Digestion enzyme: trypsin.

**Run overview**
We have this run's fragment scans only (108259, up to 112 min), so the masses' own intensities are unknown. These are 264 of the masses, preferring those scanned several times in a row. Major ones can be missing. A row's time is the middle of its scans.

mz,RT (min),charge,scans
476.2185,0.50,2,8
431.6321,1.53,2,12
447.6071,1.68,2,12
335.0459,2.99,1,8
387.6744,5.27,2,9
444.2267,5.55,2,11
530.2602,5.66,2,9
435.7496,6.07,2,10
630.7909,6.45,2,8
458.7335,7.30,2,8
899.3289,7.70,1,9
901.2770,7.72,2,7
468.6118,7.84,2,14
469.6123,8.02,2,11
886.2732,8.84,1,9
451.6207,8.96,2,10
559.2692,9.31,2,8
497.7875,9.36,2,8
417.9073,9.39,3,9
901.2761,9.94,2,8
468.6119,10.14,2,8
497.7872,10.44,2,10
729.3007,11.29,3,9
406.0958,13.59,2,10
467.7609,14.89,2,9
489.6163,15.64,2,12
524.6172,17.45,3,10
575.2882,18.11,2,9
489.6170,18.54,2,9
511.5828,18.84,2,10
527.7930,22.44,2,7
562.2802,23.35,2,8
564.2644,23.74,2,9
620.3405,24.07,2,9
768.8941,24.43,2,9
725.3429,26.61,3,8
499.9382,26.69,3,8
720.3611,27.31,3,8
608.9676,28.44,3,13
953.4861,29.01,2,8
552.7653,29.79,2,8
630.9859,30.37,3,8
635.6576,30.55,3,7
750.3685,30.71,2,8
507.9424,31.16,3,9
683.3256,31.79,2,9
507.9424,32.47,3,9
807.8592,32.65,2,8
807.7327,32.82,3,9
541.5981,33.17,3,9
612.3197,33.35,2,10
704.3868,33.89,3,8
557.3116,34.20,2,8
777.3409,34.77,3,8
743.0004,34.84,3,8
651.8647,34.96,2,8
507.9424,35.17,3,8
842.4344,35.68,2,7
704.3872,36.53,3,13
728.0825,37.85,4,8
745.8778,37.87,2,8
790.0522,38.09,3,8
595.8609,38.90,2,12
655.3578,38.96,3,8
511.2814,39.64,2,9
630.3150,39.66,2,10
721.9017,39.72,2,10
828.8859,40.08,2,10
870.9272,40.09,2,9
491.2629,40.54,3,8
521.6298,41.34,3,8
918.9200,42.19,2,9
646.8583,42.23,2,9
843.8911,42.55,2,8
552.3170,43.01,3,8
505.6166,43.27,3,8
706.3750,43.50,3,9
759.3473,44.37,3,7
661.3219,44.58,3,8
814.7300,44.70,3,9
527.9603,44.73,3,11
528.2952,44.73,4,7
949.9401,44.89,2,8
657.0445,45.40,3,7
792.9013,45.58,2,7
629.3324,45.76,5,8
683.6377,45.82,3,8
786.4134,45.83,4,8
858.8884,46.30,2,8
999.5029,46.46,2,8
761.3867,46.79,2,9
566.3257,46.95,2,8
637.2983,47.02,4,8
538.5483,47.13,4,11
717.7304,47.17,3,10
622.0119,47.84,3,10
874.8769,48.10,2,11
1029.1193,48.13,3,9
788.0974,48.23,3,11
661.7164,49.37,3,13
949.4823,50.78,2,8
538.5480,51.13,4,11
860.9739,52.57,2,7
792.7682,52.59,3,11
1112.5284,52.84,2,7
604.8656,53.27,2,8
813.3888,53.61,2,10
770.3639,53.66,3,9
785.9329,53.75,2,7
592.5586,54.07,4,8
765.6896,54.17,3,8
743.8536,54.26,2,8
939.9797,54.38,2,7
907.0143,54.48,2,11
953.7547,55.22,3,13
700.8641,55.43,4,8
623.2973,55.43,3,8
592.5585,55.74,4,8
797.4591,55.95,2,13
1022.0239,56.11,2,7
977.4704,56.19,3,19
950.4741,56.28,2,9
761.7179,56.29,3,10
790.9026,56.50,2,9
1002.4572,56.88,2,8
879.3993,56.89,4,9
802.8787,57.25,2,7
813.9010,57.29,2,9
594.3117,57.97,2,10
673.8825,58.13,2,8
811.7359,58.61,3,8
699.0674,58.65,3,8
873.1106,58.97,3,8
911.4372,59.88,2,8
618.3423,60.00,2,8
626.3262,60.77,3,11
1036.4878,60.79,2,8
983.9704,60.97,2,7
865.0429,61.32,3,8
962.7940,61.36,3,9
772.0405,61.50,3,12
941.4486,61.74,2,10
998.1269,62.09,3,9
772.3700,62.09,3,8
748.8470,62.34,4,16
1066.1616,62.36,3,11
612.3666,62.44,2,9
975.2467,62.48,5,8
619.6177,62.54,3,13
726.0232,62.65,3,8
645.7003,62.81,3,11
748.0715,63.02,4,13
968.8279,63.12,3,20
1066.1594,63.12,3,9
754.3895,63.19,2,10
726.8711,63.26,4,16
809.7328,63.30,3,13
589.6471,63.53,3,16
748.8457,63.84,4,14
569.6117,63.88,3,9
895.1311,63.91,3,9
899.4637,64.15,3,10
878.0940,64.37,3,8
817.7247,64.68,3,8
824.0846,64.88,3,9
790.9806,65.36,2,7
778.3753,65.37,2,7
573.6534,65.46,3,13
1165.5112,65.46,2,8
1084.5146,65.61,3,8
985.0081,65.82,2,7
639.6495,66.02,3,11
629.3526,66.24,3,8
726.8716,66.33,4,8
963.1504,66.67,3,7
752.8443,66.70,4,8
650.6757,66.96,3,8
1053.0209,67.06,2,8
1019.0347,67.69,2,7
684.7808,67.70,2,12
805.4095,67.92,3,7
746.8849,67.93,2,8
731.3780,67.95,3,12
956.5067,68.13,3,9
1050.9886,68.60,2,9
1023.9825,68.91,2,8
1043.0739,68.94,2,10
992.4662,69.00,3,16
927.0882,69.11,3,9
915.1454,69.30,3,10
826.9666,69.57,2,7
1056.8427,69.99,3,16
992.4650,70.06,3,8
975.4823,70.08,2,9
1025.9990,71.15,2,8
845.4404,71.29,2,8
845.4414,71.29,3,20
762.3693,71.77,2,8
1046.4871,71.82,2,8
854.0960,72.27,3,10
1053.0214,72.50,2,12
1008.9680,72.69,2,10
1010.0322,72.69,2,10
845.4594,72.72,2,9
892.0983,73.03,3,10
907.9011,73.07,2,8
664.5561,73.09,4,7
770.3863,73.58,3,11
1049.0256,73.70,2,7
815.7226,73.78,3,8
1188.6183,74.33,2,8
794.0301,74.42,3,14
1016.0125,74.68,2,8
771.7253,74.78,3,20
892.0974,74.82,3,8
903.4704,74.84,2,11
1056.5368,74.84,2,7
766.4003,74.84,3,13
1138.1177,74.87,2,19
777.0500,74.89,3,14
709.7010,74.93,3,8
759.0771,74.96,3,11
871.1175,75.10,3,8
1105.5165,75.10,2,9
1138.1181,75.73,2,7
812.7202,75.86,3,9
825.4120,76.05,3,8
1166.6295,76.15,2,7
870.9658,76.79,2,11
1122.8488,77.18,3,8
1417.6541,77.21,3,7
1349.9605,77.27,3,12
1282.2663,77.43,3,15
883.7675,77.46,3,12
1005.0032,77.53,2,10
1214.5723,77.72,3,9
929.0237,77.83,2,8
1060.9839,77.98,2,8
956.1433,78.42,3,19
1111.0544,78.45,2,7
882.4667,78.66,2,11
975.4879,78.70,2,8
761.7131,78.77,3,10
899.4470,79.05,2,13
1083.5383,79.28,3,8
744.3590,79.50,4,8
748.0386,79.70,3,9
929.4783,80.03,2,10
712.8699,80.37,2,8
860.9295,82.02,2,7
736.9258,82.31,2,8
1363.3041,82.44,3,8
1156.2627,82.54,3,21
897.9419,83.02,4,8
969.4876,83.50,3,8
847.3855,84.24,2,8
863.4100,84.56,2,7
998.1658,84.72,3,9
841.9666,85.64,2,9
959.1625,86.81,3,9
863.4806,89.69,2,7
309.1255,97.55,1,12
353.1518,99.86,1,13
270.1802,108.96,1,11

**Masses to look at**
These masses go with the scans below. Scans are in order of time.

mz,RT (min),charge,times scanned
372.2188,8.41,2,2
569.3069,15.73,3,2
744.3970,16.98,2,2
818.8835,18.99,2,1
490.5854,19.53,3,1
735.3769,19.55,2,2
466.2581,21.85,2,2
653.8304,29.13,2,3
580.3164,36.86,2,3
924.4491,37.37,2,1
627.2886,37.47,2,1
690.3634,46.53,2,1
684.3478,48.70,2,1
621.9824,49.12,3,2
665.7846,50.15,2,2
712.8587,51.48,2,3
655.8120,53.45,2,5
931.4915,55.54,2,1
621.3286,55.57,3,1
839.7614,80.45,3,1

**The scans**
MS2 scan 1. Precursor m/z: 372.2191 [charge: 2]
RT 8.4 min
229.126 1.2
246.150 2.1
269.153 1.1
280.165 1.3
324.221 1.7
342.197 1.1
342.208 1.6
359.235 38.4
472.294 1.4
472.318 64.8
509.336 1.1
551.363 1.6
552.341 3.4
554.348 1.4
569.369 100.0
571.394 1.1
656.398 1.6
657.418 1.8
Explained peaks: 359.235 = y3 | 472.318 = y4 | 569.369 = y5 | 656.398 = y6 | 229.126 = y2-NH3 | 342.208 = y3-NH3 | 552.341 = y5-NH3
Assignment: SSPLIAR (80%)

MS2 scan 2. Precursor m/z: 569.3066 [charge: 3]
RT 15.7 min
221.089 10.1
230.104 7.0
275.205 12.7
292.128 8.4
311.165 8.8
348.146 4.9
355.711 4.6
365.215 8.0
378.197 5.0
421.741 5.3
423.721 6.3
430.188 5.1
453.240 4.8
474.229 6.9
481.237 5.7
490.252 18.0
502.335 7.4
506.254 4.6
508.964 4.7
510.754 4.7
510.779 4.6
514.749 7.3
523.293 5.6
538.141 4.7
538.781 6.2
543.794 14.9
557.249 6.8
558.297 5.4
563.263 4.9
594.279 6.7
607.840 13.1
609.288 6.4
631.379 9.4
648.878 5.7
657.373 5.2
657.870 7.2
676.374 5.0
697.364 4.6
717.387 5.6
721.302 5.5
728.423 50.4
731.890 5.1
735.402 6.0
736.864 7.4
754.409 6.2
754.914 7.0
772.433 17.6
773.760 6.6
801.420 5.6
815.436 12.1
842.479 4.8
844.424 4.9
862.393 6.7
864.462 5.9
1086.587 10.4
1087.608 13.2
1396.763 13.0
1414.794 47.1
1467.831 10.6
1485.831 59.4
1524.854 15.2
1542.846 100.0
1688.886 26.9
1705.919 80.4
Explained peaks: 275.205 = y2 | 502.335 = y4 | 631.379 = y5 | 728.423 = y6 | 842.479 = y7 | 421.741 = y7++ | 1086.587 = y9 | 543.794 = y9++ | 607.840 = y10++ | 657.373 = y11++ | 1414.794 = y12 | 1485.831 = y13 | 1542.846 = y14 | 221.089 = b2 | 292.128 = b3 | 717.387 = b7 | 864.462 = b8 | 355.711 = y6-H2O++ | 648.878 = y11-NH3++ | 1396.763 = y12-H2O | 1467.831 = y13-H2O | 1524.854 = y14-H2O | 474.229 = b5-H2O | 423.721 = b8-H2O++ | 481.237 = b9-NH3++ | 594.279 = b11-NH3++ | 1705.919 = precursor | 657.870 = y11++ iso1
Assignment: YGATVKPFNPEVQKK (99%)

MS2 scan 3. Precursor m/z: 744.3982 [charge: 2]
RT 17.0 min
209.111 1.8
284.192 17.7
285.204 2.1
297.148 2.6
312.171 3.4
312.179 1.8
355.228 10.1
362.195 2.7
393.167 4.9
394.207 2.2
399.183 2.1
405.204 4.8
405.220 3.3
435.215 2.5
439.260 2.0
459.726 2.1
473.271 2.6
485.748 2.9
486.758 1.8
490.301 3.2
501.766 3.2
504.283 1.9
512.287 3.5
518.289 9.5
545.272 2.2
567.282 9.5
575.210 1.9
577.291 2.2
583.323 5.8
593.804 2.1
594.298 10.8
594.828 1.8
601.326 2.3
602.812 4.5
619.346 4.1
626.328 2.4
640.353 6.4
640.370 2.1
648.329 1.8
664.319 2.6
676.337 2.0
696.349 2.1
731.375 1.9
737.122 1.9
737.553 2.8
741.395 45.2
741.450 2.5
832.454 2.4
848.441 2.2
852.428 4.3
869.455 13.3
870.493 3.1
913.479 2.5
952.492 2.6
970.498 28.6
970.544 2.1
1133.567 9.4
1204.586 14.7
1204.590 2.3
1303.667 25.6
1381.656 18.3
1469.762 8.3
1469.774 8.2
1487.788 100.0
Explained peaks: 312.179 = y2 | 512.287 = y4 | 583.323 = y5 | 640.353 = y6 | 741.395 = y7 | 869.455 = y8 | 970.498 = y9 | 485.748 = y9++ | 1133.567 = y10 | 567.282 = y10++ | 1204.590 = y11 | 602.812 = y11++ | 1303.667 = y12 | 284.192 = b3 | 355.228 = b4 | 518.289 = b5 | 619.346 = b6 | 848.441 = b8 | 362.195 = y7-H2O++ | 852.428 = y8-NH3 | 952.492 = y9-H2O | 593.804 = y11-H2O++ | 594.298 = y11-NH3++ | 601.326 = b6-H2O | 648.329 = b13-H2O++ | 490.301 = a5 | 1487.788 = precursor
Assignment: AIVAYTQTGATVHR (99%)

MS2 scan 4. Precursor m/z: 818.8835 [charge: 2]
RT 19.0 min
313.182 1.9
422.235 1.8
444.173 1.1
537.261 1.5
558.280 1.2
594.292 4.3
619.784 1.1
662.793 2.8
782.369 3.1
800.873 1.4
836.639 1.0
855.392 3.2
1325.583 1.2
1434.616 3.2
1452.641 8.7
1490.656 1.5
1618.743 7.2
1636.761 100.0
Explained peaks: 422.235 = y4 | 537.261 = y5 | 594.292 = y6 | 855.392 = y8 | 662.793 = y13++ | 1452.641 = y14 | 313.182 = b3 | 558.280 = b6 | 782.369 = b8 | 1490.656 = b15 | 1434.616 = y14-H2O | 1636.761 = precursor
Assignment: ALQSGTSHNFGDGFAK (99%)

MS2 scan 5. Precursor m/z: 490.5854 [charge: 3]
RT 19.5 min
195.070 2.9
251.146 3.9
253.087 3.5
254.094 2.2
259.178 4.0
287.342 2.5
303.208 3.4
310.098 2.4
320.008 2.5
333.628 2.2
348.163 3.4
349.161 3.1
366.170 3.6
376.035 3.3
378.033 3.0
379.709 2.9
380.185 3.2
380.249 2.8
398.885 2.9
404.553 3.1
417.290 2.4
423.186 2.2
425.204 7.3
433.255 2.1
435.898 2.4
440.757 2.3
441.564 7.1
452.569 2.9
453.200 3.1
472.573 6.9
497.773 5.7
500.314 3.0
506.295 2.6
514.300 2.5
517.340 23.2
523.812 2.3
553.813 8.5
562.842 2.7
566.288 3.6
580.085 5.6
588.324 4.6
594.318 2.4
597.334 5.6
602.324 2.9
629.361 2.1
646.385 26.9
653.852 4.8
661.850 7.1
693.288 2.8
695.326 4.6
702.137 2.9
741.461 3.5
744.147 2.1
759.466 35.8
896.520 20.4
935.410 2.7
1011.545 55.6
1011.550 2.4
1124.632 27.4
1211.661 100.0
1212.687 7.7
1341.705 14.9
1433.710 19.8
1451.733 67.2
Explained peaks: 303.208 = y2 | 517.340 = y4 | 259.178 = y4++ | 646.385 = y5 | 759.466 = y6 | 896.520 = y7 | 1011.550 = y8 | 1124.632 = y9 | 1211.661 = y10 | 500.314 = y4-NH3 | 629.361 = y5-NH3 | 741.461 = y6-H2O | 553.813 = y9-H2O++ | 597.334 = y10-H2O++ | 661.850 = y11-H2O++ | 935.410 = b8-H2O | 251.146 = int(HL)
Assignment: EESLDHLETLKR (99%)

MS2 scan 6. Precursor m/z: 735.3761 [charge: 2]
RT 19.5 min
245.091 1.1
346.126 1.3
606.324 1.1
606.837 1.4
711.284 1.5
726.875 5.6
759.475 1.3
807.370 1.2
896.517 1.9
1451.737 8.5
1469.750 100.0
Explained peaks: 759.475 = y6 | 896.517 = y7 | 346.126 = b3 | 711.284 = b6 | 726.875 = precursor-NH3++ | 1469.750 = precursor
Assignment: EESLDHLETLKR (85%)

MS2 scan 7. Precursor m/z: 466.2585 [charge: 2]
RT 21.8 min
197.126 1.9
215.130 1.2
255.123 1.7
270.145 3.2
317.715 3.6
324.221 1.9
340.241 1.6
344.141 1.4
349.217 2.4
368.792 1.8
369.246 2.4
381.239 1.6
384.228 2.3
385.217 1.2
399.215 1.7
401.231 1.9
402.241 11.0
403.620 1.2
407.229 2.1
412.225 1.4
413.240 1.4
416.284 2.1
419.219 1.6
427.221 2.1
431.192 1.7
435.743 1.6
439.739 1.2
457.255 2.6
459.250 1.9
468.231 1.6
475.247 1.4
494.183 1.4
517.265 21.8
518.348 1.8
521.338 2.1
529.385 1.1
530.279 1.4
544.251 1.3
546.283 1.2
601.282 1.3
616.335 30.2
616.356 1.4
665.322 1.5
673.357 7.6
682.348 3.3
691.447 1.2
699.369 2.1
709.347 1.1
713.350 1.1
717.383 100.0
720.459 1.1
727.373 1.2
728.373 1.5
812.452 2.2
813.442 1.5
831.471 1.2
Explained peaks: 402.241 = y3 | 517.265 = y4 | 616.335 = y5 | 717.383 = y6 | 530.279 = b5 | 384.228 = y3-H2O | 385.217 = y3-NH3 | 699.369 = y6-H2O | 812.452 = y7-H2O | 813.442 = y7-NH3 | 407.229 = y7-NH3++ | 197.126 = b2-H2O | 457.255 = precursor-H2O++
Assignment: TLTVDINR (98%)

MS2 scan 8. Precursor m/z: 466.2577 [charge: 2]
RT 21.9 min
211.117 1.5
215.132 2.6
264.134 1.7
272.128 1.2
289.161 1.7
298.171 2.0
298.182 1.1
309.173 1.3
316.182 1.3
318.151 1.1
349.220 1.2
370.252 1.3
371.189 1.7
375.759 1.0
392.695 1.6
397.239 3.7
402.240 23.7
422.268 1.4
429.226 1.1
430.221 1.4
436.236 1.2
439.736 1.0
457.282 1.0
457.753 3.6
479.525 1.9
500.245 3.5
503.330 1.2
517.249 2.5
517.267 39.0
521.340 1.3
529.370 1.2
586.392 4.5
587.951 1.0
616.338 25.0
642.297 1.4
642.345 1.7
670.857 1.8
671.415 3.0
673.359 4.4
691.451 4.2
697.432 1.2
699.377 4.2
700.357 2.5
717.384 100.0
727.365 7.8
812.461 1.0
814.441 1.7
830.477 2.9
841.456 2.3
The same precursor as scan 7 and at about the same time. The peaks in common include that scan's y3, y4, y5 and y6.
Explained peaks: 289.161 = y2 | 402.240 = y3 | 517.267 = y4 | 616.338 = y5 | 717.384 = y6 | 830.477 = y7 | 316.182 = b3 | 272.128 = y2-NH3 | 500.245 = y4-NH3 | 699.377 = y6-H2O | 700.357 = y6-NH3 | 812.461 = y7-H2O | 298.171 = b3-H2O | 397.239 = b4-H2O | 457.753 = precursor-NH3++
Assignment: TLTVDINR (99%)

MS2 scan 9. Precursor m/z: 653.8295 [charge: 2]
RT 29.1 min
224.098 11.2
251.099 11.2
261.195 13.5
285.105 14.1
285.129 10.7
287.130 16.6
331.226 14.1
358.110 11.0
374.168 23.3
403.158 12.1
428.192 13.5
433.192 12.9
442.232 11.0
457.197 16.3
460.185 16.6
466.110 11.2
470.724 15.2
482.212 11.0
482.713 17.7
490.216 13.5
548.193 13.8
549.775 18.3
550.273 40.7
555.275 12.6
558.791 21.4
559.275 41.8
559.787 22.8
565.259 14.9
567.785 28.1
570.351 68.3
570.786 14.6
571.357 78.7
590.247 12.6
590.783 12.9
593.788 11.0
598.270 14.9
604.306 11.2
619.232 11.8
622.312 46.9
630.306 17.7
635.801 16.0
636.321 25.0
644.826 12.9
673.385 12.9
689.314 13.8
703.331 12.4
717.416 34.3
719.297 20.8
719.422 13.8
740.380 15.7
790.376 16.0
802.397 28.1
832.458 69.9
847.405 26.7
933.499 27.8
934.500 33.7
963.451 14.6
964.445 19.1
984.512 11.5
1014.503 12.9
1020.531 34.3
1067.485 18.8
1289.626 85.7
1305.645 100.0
Explained peaks: 832.458 = y7 | 933.499 = y8 | 1020.531 = y9 | 567.785 = y10++ | 287.130 = b3 | 374.168 = b4 | 703.331 = b7 | 558.791 = y10-H2O++ | 559.275 = y10-NH3++ | 457.197 = b5-H2O | 644.826 = precursor-H2O++
Assignment: TANSTEVTKAER (50%)

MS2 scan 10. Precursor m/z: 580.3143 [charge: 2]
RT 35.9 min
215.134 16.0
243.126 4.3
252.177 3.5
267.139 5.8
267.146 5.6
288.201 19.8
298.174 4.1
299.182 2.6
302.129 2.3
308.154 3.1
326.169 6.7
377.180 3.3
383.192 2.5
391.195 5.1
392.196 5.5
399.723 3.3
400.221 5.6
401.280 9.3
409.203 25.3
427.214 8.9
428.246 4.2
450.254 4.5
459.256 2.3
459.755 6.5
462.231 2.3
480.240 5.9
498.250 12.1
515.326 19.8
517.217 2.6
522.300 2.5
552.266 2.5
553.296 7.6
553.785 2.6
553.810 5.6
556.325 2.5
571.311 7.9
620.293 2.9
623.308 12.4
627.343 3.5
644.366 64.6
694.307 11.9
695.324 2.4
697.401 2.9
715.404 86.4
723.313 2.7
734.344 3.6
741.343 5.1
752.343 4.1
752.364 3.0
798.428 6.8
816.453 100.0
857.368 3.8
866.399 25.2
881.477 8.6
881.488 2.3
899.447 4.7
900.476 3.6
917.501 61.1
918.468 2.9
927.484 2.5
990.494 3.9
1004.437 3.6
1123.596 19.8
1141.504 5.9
Explained peaks: 288.201 = y2 | 401.280 = y3 | 515.326 = y4 | 644.366 = y5 | 715.404 = y6 | 816.453 = y7 | 917.501 = y8 | 459.256 = y8++ | 627.343 = y5-NH3 | 697.401 = y6-H2O | 798.428 = y7-H2O | 399.723 = y7-H2O++ | 400.221 = y7-NH3++ | 900.476 = y8-NH3 | 450.254 = y8-H2O++ | 326.169 = b3-H2O | 427.214 = b4-H2O | 498.250 = b5-H2O | 741.343 = b7-H2O | 215.134 = a2 | 571.311 = precursor-H2O++
Assignment: ELTTAENILR (99%)

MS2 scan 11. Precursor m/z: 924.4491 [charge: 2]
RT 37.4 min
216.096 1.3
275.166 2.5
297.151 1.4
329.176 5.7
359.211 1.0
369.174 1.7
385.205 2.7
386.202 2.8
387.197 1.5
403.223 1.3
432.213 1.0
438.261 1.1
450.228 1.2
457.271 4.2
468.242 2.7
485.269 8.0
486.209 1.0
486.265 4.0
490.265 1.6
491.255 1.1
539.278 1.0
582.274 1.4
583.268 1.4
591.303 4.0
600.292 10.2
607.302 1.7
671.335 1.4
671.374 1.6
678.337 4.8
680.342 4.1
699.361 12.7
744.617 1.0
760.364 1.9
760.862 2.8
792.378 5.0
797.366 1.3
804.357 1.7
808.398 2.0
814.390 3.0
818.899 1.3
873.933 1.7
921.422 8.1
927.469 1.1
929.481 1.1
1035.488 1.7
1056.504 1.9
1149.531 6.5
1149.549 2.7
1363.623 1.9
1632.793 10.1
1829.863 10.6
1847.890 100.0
Explained peaks: 275.166 = y2 | 403.223 = y3 | 490.265 = y4 | 591.303 = y5 | 678.337 = y6 | 792.378 = y7 | 921.422 = y8 | 1149.531 = y10 | 1363.623 = y12 | 760.364 = y14++ | 1632.793 = y15 | 216.096 = b2 | 329.176 = b3 | 386.202 = b4 | 485.269 = b5 | 600.292 = b6 | 699.361 = b7 | 814.390 = b8 | 927.469 = b9 | 1056.504 = b10 | 808.398 = y15-NH3++ | 369.174 = b4-NH3 | 468.242 = b5-NH3 | 583.268 = b6-NH3 | 797.366 = b8-NH3 | 457.271 = a5 | 1847.890 = precursor | 385.205 = int(LGVD) | 760.862 = y14++ iso1
Assignment: SQLGVDVDIENSTSQQK (99%)

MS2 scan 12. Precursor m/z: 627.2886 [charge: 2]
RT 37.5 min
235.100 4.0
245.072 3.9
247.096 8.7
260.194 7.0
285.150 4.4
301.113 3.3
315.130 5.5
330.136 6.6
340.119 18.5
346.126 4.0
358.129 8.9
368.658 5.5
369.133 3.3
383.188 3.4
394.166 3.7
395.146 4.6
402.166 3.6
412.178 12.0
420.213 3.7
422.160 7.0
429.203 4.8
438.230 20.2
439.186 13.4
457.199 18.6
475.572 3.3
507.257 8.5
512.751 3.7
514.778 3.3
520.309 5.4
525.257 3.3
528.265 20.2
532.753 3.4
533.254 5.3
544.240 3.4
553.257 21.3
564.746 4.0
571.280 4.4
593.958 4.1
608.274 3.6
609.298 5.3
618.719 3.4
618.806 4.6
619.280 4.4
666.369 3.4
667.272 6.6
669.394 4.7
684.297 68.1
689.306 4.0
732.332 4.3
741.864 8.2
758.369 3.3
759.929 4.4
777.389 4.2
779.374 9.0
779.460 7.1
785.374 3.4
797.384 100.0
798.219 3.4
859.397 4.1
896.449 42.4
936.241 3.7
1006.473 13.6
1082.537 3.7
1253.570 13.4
Explained peaks: 438.230 = y4 | 553.257 = y5 | 684.297 = y6 | 797.384 = y7 | 896.449 = y8 | 512.751 = y9++ | 358.129 = b4 | 457.199 = b5 | 420.213 = y4-H2O | 667.272 = y6-NH3 | 779.374 = y7-H2O | 532.753 = y10-NH3++ | 340.119 = b4-H2O | 439.186 = b5-H2O | 330.136 = a4 | 429.203 = a5 | 1253.570 = precursor | 301.113 = int(DGQ)
Assignment: GDGQVIMDFSGK (99%)

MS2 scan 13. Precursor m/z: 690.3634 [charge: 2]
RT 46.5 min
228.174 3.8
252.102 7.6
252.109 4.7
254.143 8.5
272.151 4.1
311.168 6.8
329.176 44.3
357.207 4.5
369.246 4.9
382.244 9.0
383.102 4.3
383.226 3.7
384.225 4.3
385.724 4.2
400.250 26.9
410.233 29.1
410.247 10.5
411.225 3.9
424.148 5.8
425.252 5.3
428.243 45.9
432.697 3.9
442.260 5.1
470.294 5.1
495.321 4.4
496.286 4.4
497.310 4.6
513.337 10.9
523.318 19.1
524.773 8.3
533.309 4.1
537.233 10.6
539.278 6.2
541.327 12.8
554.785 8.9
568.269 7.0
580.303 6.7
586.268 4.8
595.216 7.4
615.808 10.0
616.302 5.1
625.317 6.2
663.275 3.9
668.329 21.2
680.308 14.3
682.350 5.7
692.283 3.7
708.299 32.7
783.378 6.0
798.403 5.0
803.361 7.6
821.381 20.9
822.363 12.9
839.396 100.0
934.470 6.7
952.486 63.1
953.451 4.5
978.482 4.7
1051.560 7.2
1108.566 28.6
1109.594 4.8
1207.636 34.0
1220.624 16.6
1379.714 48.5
Explained peaks: 496.286 = y4 | 668.329 = y6 | 839.396 = y8 | 952.486 = y9 | 1051.560 = y10 | 1108.566 = y11 | 554.785 = y11++ | 1207.636 = y12 | 329.176 = b4 | 428.243 = b5 | 541.327 = b6 | 568.269 = b12++ | 821.381 = y8-H2O | 822.363 = y8-NH3 | 934.470 = y9-H2O | 254.143 = b3-H2O | 311.168 = b4-H2O | 410.233 = b5-H2O | 523.318 = b6-H2O | 615.808 = b13-H2O++ | 616.302 = b13-NH3++ | 400.250 = a5 | 513.337 = a6 | 1379.714 = precursor | 252.109 = int(HN) | 357.207 = int(TVGV) | 369.246 = int(VGVI)
Assignment: ATVGVIGNGDHNLI (99%)

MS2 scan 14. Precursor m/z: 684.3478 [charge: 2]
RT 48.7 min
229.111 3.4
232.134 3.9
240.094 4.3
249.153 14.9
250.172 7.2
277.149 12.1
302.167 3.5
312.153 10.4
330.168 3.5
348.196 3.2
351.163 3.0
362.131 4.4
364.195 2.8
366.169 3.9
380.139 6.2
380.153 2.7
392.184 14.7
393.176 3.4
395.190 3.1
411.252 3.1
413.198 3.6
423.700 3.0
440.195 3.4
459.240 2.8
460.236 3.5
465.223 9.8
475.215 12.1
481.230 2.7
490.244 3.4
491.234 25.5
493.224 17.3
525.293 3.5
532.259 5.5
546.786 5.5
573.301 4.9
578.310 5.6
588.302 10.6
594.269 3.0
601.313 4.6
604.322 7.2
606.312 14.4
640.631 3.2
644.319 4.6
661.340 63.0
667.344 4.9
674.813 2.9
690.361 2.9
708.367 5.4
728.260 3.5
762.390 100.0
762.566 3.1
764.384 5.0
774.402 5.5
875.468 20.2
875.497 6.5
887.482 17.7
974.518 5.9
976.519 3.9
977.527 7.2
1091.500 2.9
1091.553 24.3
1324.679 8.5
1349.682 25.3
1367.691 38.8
Explained peaks: 491.234 = y4 | 604.322 = y5 | 661.340 = y6 | 762.390 = y7 | 875.468 = y8 | 976.519 = y9 | 1091.553 = y10 | 277.149 = b2 | 392.184 = b3 | 493.224 = b4 | 606.312 = b5 | 764.384 = b7 | 644.319 = y6-NH3 | 475.215 = b4-H2O | 588.302 = b5-H2O | 1367.691 = precursor
Assignment: LYDTLTGIQMGR (99%)

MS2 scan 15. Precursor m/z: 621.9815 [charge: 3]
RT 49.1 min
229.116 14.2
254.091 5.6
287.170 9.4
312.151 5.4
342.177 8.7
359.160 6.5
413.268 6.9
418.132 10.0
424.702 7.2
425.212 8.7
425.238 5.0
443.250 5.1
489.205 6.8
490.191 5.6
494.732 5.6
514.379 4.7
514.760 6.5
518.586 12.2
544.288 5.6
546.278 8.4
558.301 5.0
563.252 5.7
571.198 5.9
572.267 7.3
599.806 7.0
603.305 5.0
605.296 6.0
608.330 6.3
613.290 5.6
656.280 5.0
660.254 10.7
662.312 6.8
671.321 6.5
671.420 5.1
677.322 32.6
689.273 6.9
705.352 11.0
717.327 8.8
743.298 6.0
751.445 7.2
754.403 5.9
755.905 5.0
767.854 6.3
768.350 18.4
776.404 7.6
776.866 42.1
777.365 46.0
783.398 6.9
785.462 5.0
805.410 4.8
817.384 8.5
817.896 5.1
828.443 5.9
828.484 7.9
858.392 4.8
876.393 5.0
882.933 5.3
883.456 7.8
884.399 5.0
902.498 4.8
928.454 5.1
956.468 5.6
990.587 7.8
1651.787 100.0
Explained peaks: 546.278 = y5 | 677.322 = y6 | 776.404 = y7 | 776.866 = y14++ | 1651.787 = y15 | 882.933 = y16++ | 662.312 = y12-NH3++ | 767.854 = y14-H2O++ | 768.350 = y14-NH3++ | 817.384 = y15-H2O++ | 817.896 = y15-NH3++ | 312.151 = int(VPD) | 425.238 = int(IVPD) | 777.365 = y14++ iso1
Assignment: VIVPDKYTGDVMGDLNK (90%)

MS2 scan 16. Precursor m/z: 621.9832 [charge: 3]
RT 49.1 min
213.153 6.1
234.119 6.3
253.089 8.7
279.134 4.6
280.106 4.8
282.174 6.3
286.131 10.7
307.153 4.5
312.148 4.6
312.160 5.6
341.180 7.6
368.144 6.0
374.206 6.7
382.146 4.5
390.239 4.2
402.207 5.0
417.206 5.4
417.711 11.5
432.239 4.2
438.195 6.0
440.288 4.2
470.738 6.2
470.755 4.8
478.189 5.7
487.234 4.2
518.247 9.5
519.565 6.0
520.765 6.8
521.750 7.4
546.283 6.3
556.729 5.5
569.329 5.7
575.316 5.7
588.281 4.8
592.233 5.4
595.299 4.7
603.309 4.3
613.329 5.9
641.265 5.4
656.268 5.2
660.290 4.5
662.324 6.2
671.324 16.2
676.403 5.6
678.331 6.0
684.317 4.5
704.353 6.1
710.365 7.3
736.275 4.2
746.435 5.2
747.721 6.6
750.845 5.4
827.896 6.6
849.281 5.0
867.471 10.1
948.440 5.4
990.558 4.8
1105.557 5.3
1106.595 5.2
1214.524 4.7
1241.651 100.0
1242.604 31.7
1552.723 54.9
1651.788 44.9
Explained peaks: 546.283 = y5 | 948.440 = y9 | 1552.723 = y14 | 518.247 = y14+++ | 1651.788 = y15 | 660.290 = y6-NH3 | 662.324 = y12-NH3++ | 341.180 = int(PDK)
Assignment: VIVPDKYTGDVMGDLNK (90%)

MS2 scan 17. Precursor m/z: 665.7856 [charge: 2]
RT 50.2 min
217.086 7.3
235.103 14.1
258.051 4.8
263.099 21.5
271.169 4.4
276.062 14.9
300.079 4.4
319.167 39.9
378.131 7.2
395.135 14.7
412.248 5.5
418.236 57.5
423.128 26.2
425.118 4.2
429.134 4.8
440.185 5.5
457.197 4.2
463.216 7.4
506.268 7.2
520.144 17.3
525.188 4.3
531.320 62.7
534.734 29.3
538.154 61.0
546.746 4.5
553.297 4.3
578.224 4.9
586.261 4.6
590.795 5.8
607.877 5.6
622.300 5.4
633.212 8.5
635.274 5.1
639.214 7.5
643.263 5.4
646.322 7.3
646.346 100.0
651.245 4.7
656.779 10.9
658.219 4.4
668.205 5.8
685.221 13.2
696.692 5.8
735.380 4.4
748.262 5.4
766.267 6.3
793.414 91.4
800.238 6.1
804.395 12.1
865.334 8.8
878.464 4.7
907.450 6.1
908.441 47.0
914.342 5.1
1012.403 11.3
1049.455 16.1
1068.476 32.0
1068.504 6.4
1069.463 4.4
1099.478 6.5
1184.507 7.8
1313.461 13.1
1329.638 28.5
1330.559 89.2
Explained peaks: 319.167 = y3 | 418.236 = y4 | 531.320 = y5 | 646.346 = y6 | 793.414 = y7 | 908.441 = y8 | 1068.476 = y9 | 534.734 = y9++ | 263.099 = b2 | 423.128 = b3 | 538.154 = b4 | 685.221 = b5 | 800.238 = b6 | 1012.403 = b8 | 520.144 = b4-H2O | 235.103 = a2 | 395.135 = a3 | 656.779 = precursor-H2O++ | 1330.559 = precursor | 276.062 = int(DC[Carbamidomethyl])
Assignment: FDC[Carbamidomethyl]DFDLVSGR (98%)

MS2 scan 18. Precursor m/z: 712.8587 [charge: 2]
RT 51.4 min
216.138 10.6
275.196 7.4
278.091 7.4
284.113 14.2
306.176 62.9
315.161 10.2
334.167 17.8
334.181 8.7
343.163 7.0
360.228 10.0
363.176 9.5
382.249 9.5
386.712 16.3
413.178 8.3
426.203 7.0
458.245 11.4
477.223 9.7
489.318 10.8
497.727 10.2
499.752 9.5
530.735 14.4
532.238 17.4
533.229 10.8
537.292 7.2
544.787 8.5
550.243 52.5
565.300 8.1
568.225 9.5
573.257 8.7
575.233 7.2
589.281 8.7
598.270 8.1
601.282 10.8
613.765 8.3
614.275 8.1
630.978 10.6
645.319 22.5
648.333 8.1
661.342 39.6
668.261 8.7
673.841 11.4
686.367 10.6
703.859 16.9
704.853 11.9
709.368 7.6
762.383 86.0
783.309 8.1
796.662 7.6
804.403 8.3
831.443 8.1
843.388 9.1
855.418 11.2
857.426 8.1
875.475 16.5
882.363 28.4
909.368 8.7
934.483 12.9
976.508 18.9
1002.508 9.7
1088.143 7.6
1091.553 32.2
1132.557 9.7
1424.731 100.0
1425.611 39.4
Compared with scan 14, this peptide measures about 57.02 Da heavier. Shared peaks include that scan's y6, y7, y8, y9 and y10. Moved by the same mass: that scan's b4 to 550.243.
Explained peaks: 363.176 = y3 | 661.342 = y6 | 762.383 = y7 | 875.475 = y8 | 976.508 = y9 | 1091.553 = y10 | 334.181 = b2 | 550.243 = b4 | 934.483 = b8 | 532.238 = b4-H2O | 645.319 = b5-H2O | 306.176 = a2 | 703.859 = precursor-H2O++
Assignment: [Carbamidomethyl]-LYDTLTGIQMGR (70%)

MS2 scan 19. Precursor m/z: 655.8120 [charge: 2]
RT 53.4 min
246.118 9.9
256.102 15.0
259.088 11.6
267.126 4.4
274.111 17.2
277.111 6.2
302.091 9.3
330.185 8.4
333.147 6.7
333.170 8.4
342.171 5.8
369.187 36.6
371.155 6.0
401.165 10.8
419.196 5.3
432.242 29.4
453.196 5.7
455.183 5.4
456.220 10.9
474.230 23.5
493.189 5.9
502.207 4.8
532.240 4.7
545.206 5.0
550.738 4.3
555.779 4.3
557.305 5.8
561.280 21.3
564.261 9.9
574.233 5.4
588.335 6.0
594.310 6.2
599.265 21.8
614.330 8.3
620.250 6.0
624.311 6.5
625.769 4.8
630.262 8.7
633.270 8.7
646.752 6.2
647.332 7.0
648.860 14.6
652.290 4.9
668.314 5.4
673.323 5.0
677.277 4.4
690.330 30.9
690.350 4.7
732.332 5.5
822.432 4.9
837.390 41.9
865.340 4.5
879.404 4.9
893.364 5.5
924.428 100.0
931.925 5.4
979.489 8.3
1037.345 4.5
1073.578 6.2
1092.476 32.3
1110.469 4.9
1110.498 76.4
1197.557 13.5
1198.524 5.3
Explained peaks: 333.170 = y3 | 432.242 = y4 | 561.280 = y5 | 690.330 = y6 | 837.390 = y7 | 419.196 = y7++ | 924.428 = y8 | 1110.498 = y9 | 1197.557 = y10 | 599.265 = y10++ | 474.230 = b4 | 879.404 = b7 | 1092.476 = y9-H2O | 369.187 = b3-H2O | 456.220 = b4-H2O | 732.332 = b6-H2O | 259.088 = int(EE) | 493.189 = int(SFEE)
Assignment: LSWSFEEVDAK (99%)

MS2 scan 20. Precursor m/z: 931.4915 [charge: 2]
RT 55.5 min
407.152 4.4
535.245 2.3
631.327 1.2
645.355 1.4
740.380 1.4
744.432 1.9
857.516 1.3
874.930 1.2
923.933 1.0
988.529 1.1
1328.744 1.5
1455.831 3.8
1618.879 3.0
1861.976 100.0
Explained peaks: 645.355 = y7 | 744.432 = y8 | 857.516 = y9 | 1455.831 = y14 | 1618.879 = y15 | 407.152 = b3 | 535.245 = b4 | 1861.976 = precursor
Assignment: NEYKPEIMLVGATAIGR (90%)

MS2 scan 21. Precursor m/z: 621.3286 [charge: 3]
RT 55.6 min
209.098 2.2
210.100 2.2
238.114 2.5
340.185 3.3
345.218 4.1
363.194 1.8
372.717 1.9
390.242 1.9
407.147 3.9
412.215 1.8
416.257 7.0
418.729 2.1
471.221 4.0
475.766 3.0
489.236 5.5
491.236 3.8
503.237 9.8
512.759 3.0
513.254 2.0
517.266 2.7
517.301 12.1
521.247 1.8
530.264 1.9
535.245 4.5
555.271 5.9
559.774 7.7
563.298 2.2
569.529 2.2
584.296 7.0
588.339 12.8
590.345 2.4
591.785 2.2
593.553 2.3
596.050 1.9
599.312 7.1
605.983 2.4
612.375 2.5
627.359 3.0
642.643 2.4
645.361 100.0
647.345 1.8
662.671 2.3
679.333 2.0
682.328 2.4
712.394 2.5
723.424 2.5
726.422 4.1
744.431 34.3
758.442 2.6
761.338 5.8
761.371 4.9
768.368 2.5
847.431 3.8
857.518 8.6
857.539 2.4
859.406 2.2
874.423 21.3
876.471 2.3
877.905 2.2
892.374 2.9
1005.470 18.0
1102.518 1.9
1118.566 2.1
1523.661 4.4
Same neutral mass as scan 20, in a different charge state and at about the same time. The peaks in common include that scan's b3, b4, y7, y8 and y9.
Explained peaks: 345.218 = y3 | 416.257 = y4 | 517.301 = y5 | 588.339 = y6 | 645.361 = y7 | 744.431 = y8 | 372.717 = y8++ | 857.518 = y9 | 407.147 = b3 | 535.245 = b4 | 761.338 = b6 | 874.423 = b7 | 1005.470 = b8 | 503.237 = b8++ | 559.774 = b9++ | 627.359 = y7-H2O | 726.422 = y8-H2O | 340.185 = int(PEI) | 471.221 = int(PEIM)
Assignment: NEYKPEIMLVGATAIGR (99%)

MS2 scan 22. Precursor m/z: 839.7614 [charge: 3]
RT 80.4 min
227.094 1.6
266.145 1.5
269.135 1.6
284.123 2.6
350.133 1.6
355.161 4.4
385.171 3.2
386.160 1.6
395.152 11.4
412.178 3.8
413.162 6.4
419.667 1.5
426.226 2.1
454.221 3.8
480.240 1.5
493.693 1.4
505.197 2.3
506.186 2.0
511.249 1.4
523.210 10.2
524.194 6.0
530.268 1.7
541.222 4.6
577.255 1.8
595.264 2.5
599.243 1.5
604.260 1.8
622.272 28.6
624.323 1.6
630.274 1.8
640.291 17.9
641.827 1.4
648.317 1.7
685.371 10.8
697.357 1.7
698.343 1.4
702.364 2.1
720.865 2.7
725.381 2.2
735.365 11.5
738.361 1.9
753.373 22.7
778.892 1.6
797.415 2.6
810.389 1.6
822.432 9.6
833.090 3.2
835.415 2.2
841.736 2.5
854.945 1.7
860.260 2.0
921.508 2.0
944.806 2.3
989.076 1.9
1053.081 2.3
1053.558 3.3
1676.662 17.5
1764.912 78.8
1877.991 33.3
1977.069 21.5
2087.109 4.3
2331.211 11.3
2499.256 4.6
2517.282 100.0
Explained peaks: 685.371 = y5 | 822.432 = y6 | 921.508 = y7 | 720.865 = y12++ | 1764.912 = y15 | 1877.991 = y16 | 1977.069 = y17 | 2331.211 = y20 | 284.123 = b3 | 413.162 = b4 | 541.222 = b5 | 640.291 = b6 | 753.373 = b7 | 2087.109 = y18-H2O | 395.152 = b4-H2O | 523.210 = b5-H2O | 524.194 = b5-NH3 | 622.272 = b6-H2O | 735.365 = b7-H2O | 385.171 = a4 | 725.381 = a7 | 2517.282 = precursor | 355.161 = int(PEQ) | 412.178 = int(GPEQ)
Assignment: EGPEQVIPINSGDLFVHPLWNR (90%)

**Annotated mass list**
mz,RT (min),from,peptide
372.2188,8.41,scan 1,SSPLIAR (uncertain)
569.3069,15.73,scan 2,YGATVKPFNPEVQKK
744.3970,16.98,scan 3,AIVAYTQTGATVHR
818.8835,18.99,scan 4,ALQSGTSHNFGDGFAK
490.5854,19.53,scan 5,EESLDHLETLKR
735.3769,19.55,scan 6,EESLDHLETLKR
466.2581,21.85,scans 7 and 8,TLTVDINR
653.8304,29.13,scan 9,TANSTEVTKAER (uncertain)
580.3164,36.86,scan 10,ELTTAENILR
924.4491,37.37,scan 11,SQLGVDVDIENSTSQQK
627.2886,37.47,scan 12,GDGQVIMDFSGK
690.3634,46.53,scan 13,ATVGVIGNGDHNLI
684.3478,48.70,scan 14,LYDTLTGIQMGR
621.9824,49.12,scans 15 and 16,VIVPDKYTGDVMGDLNK
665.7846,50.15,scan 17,FDC[Carbamidomethyl]DFDLVSGR
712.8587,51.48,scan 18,[Carbamidomethyl]-LYDTLTGIQMGR (uncertain)
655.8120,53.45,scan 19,LSWSFEEVDAK
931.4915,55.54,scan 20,NEYKPEIMLVGATAIGR
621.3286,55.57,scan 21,NEYKPEIMLVGATAIGR
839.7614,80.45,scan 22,EGPEQVIPINSGDLFVHPLWNR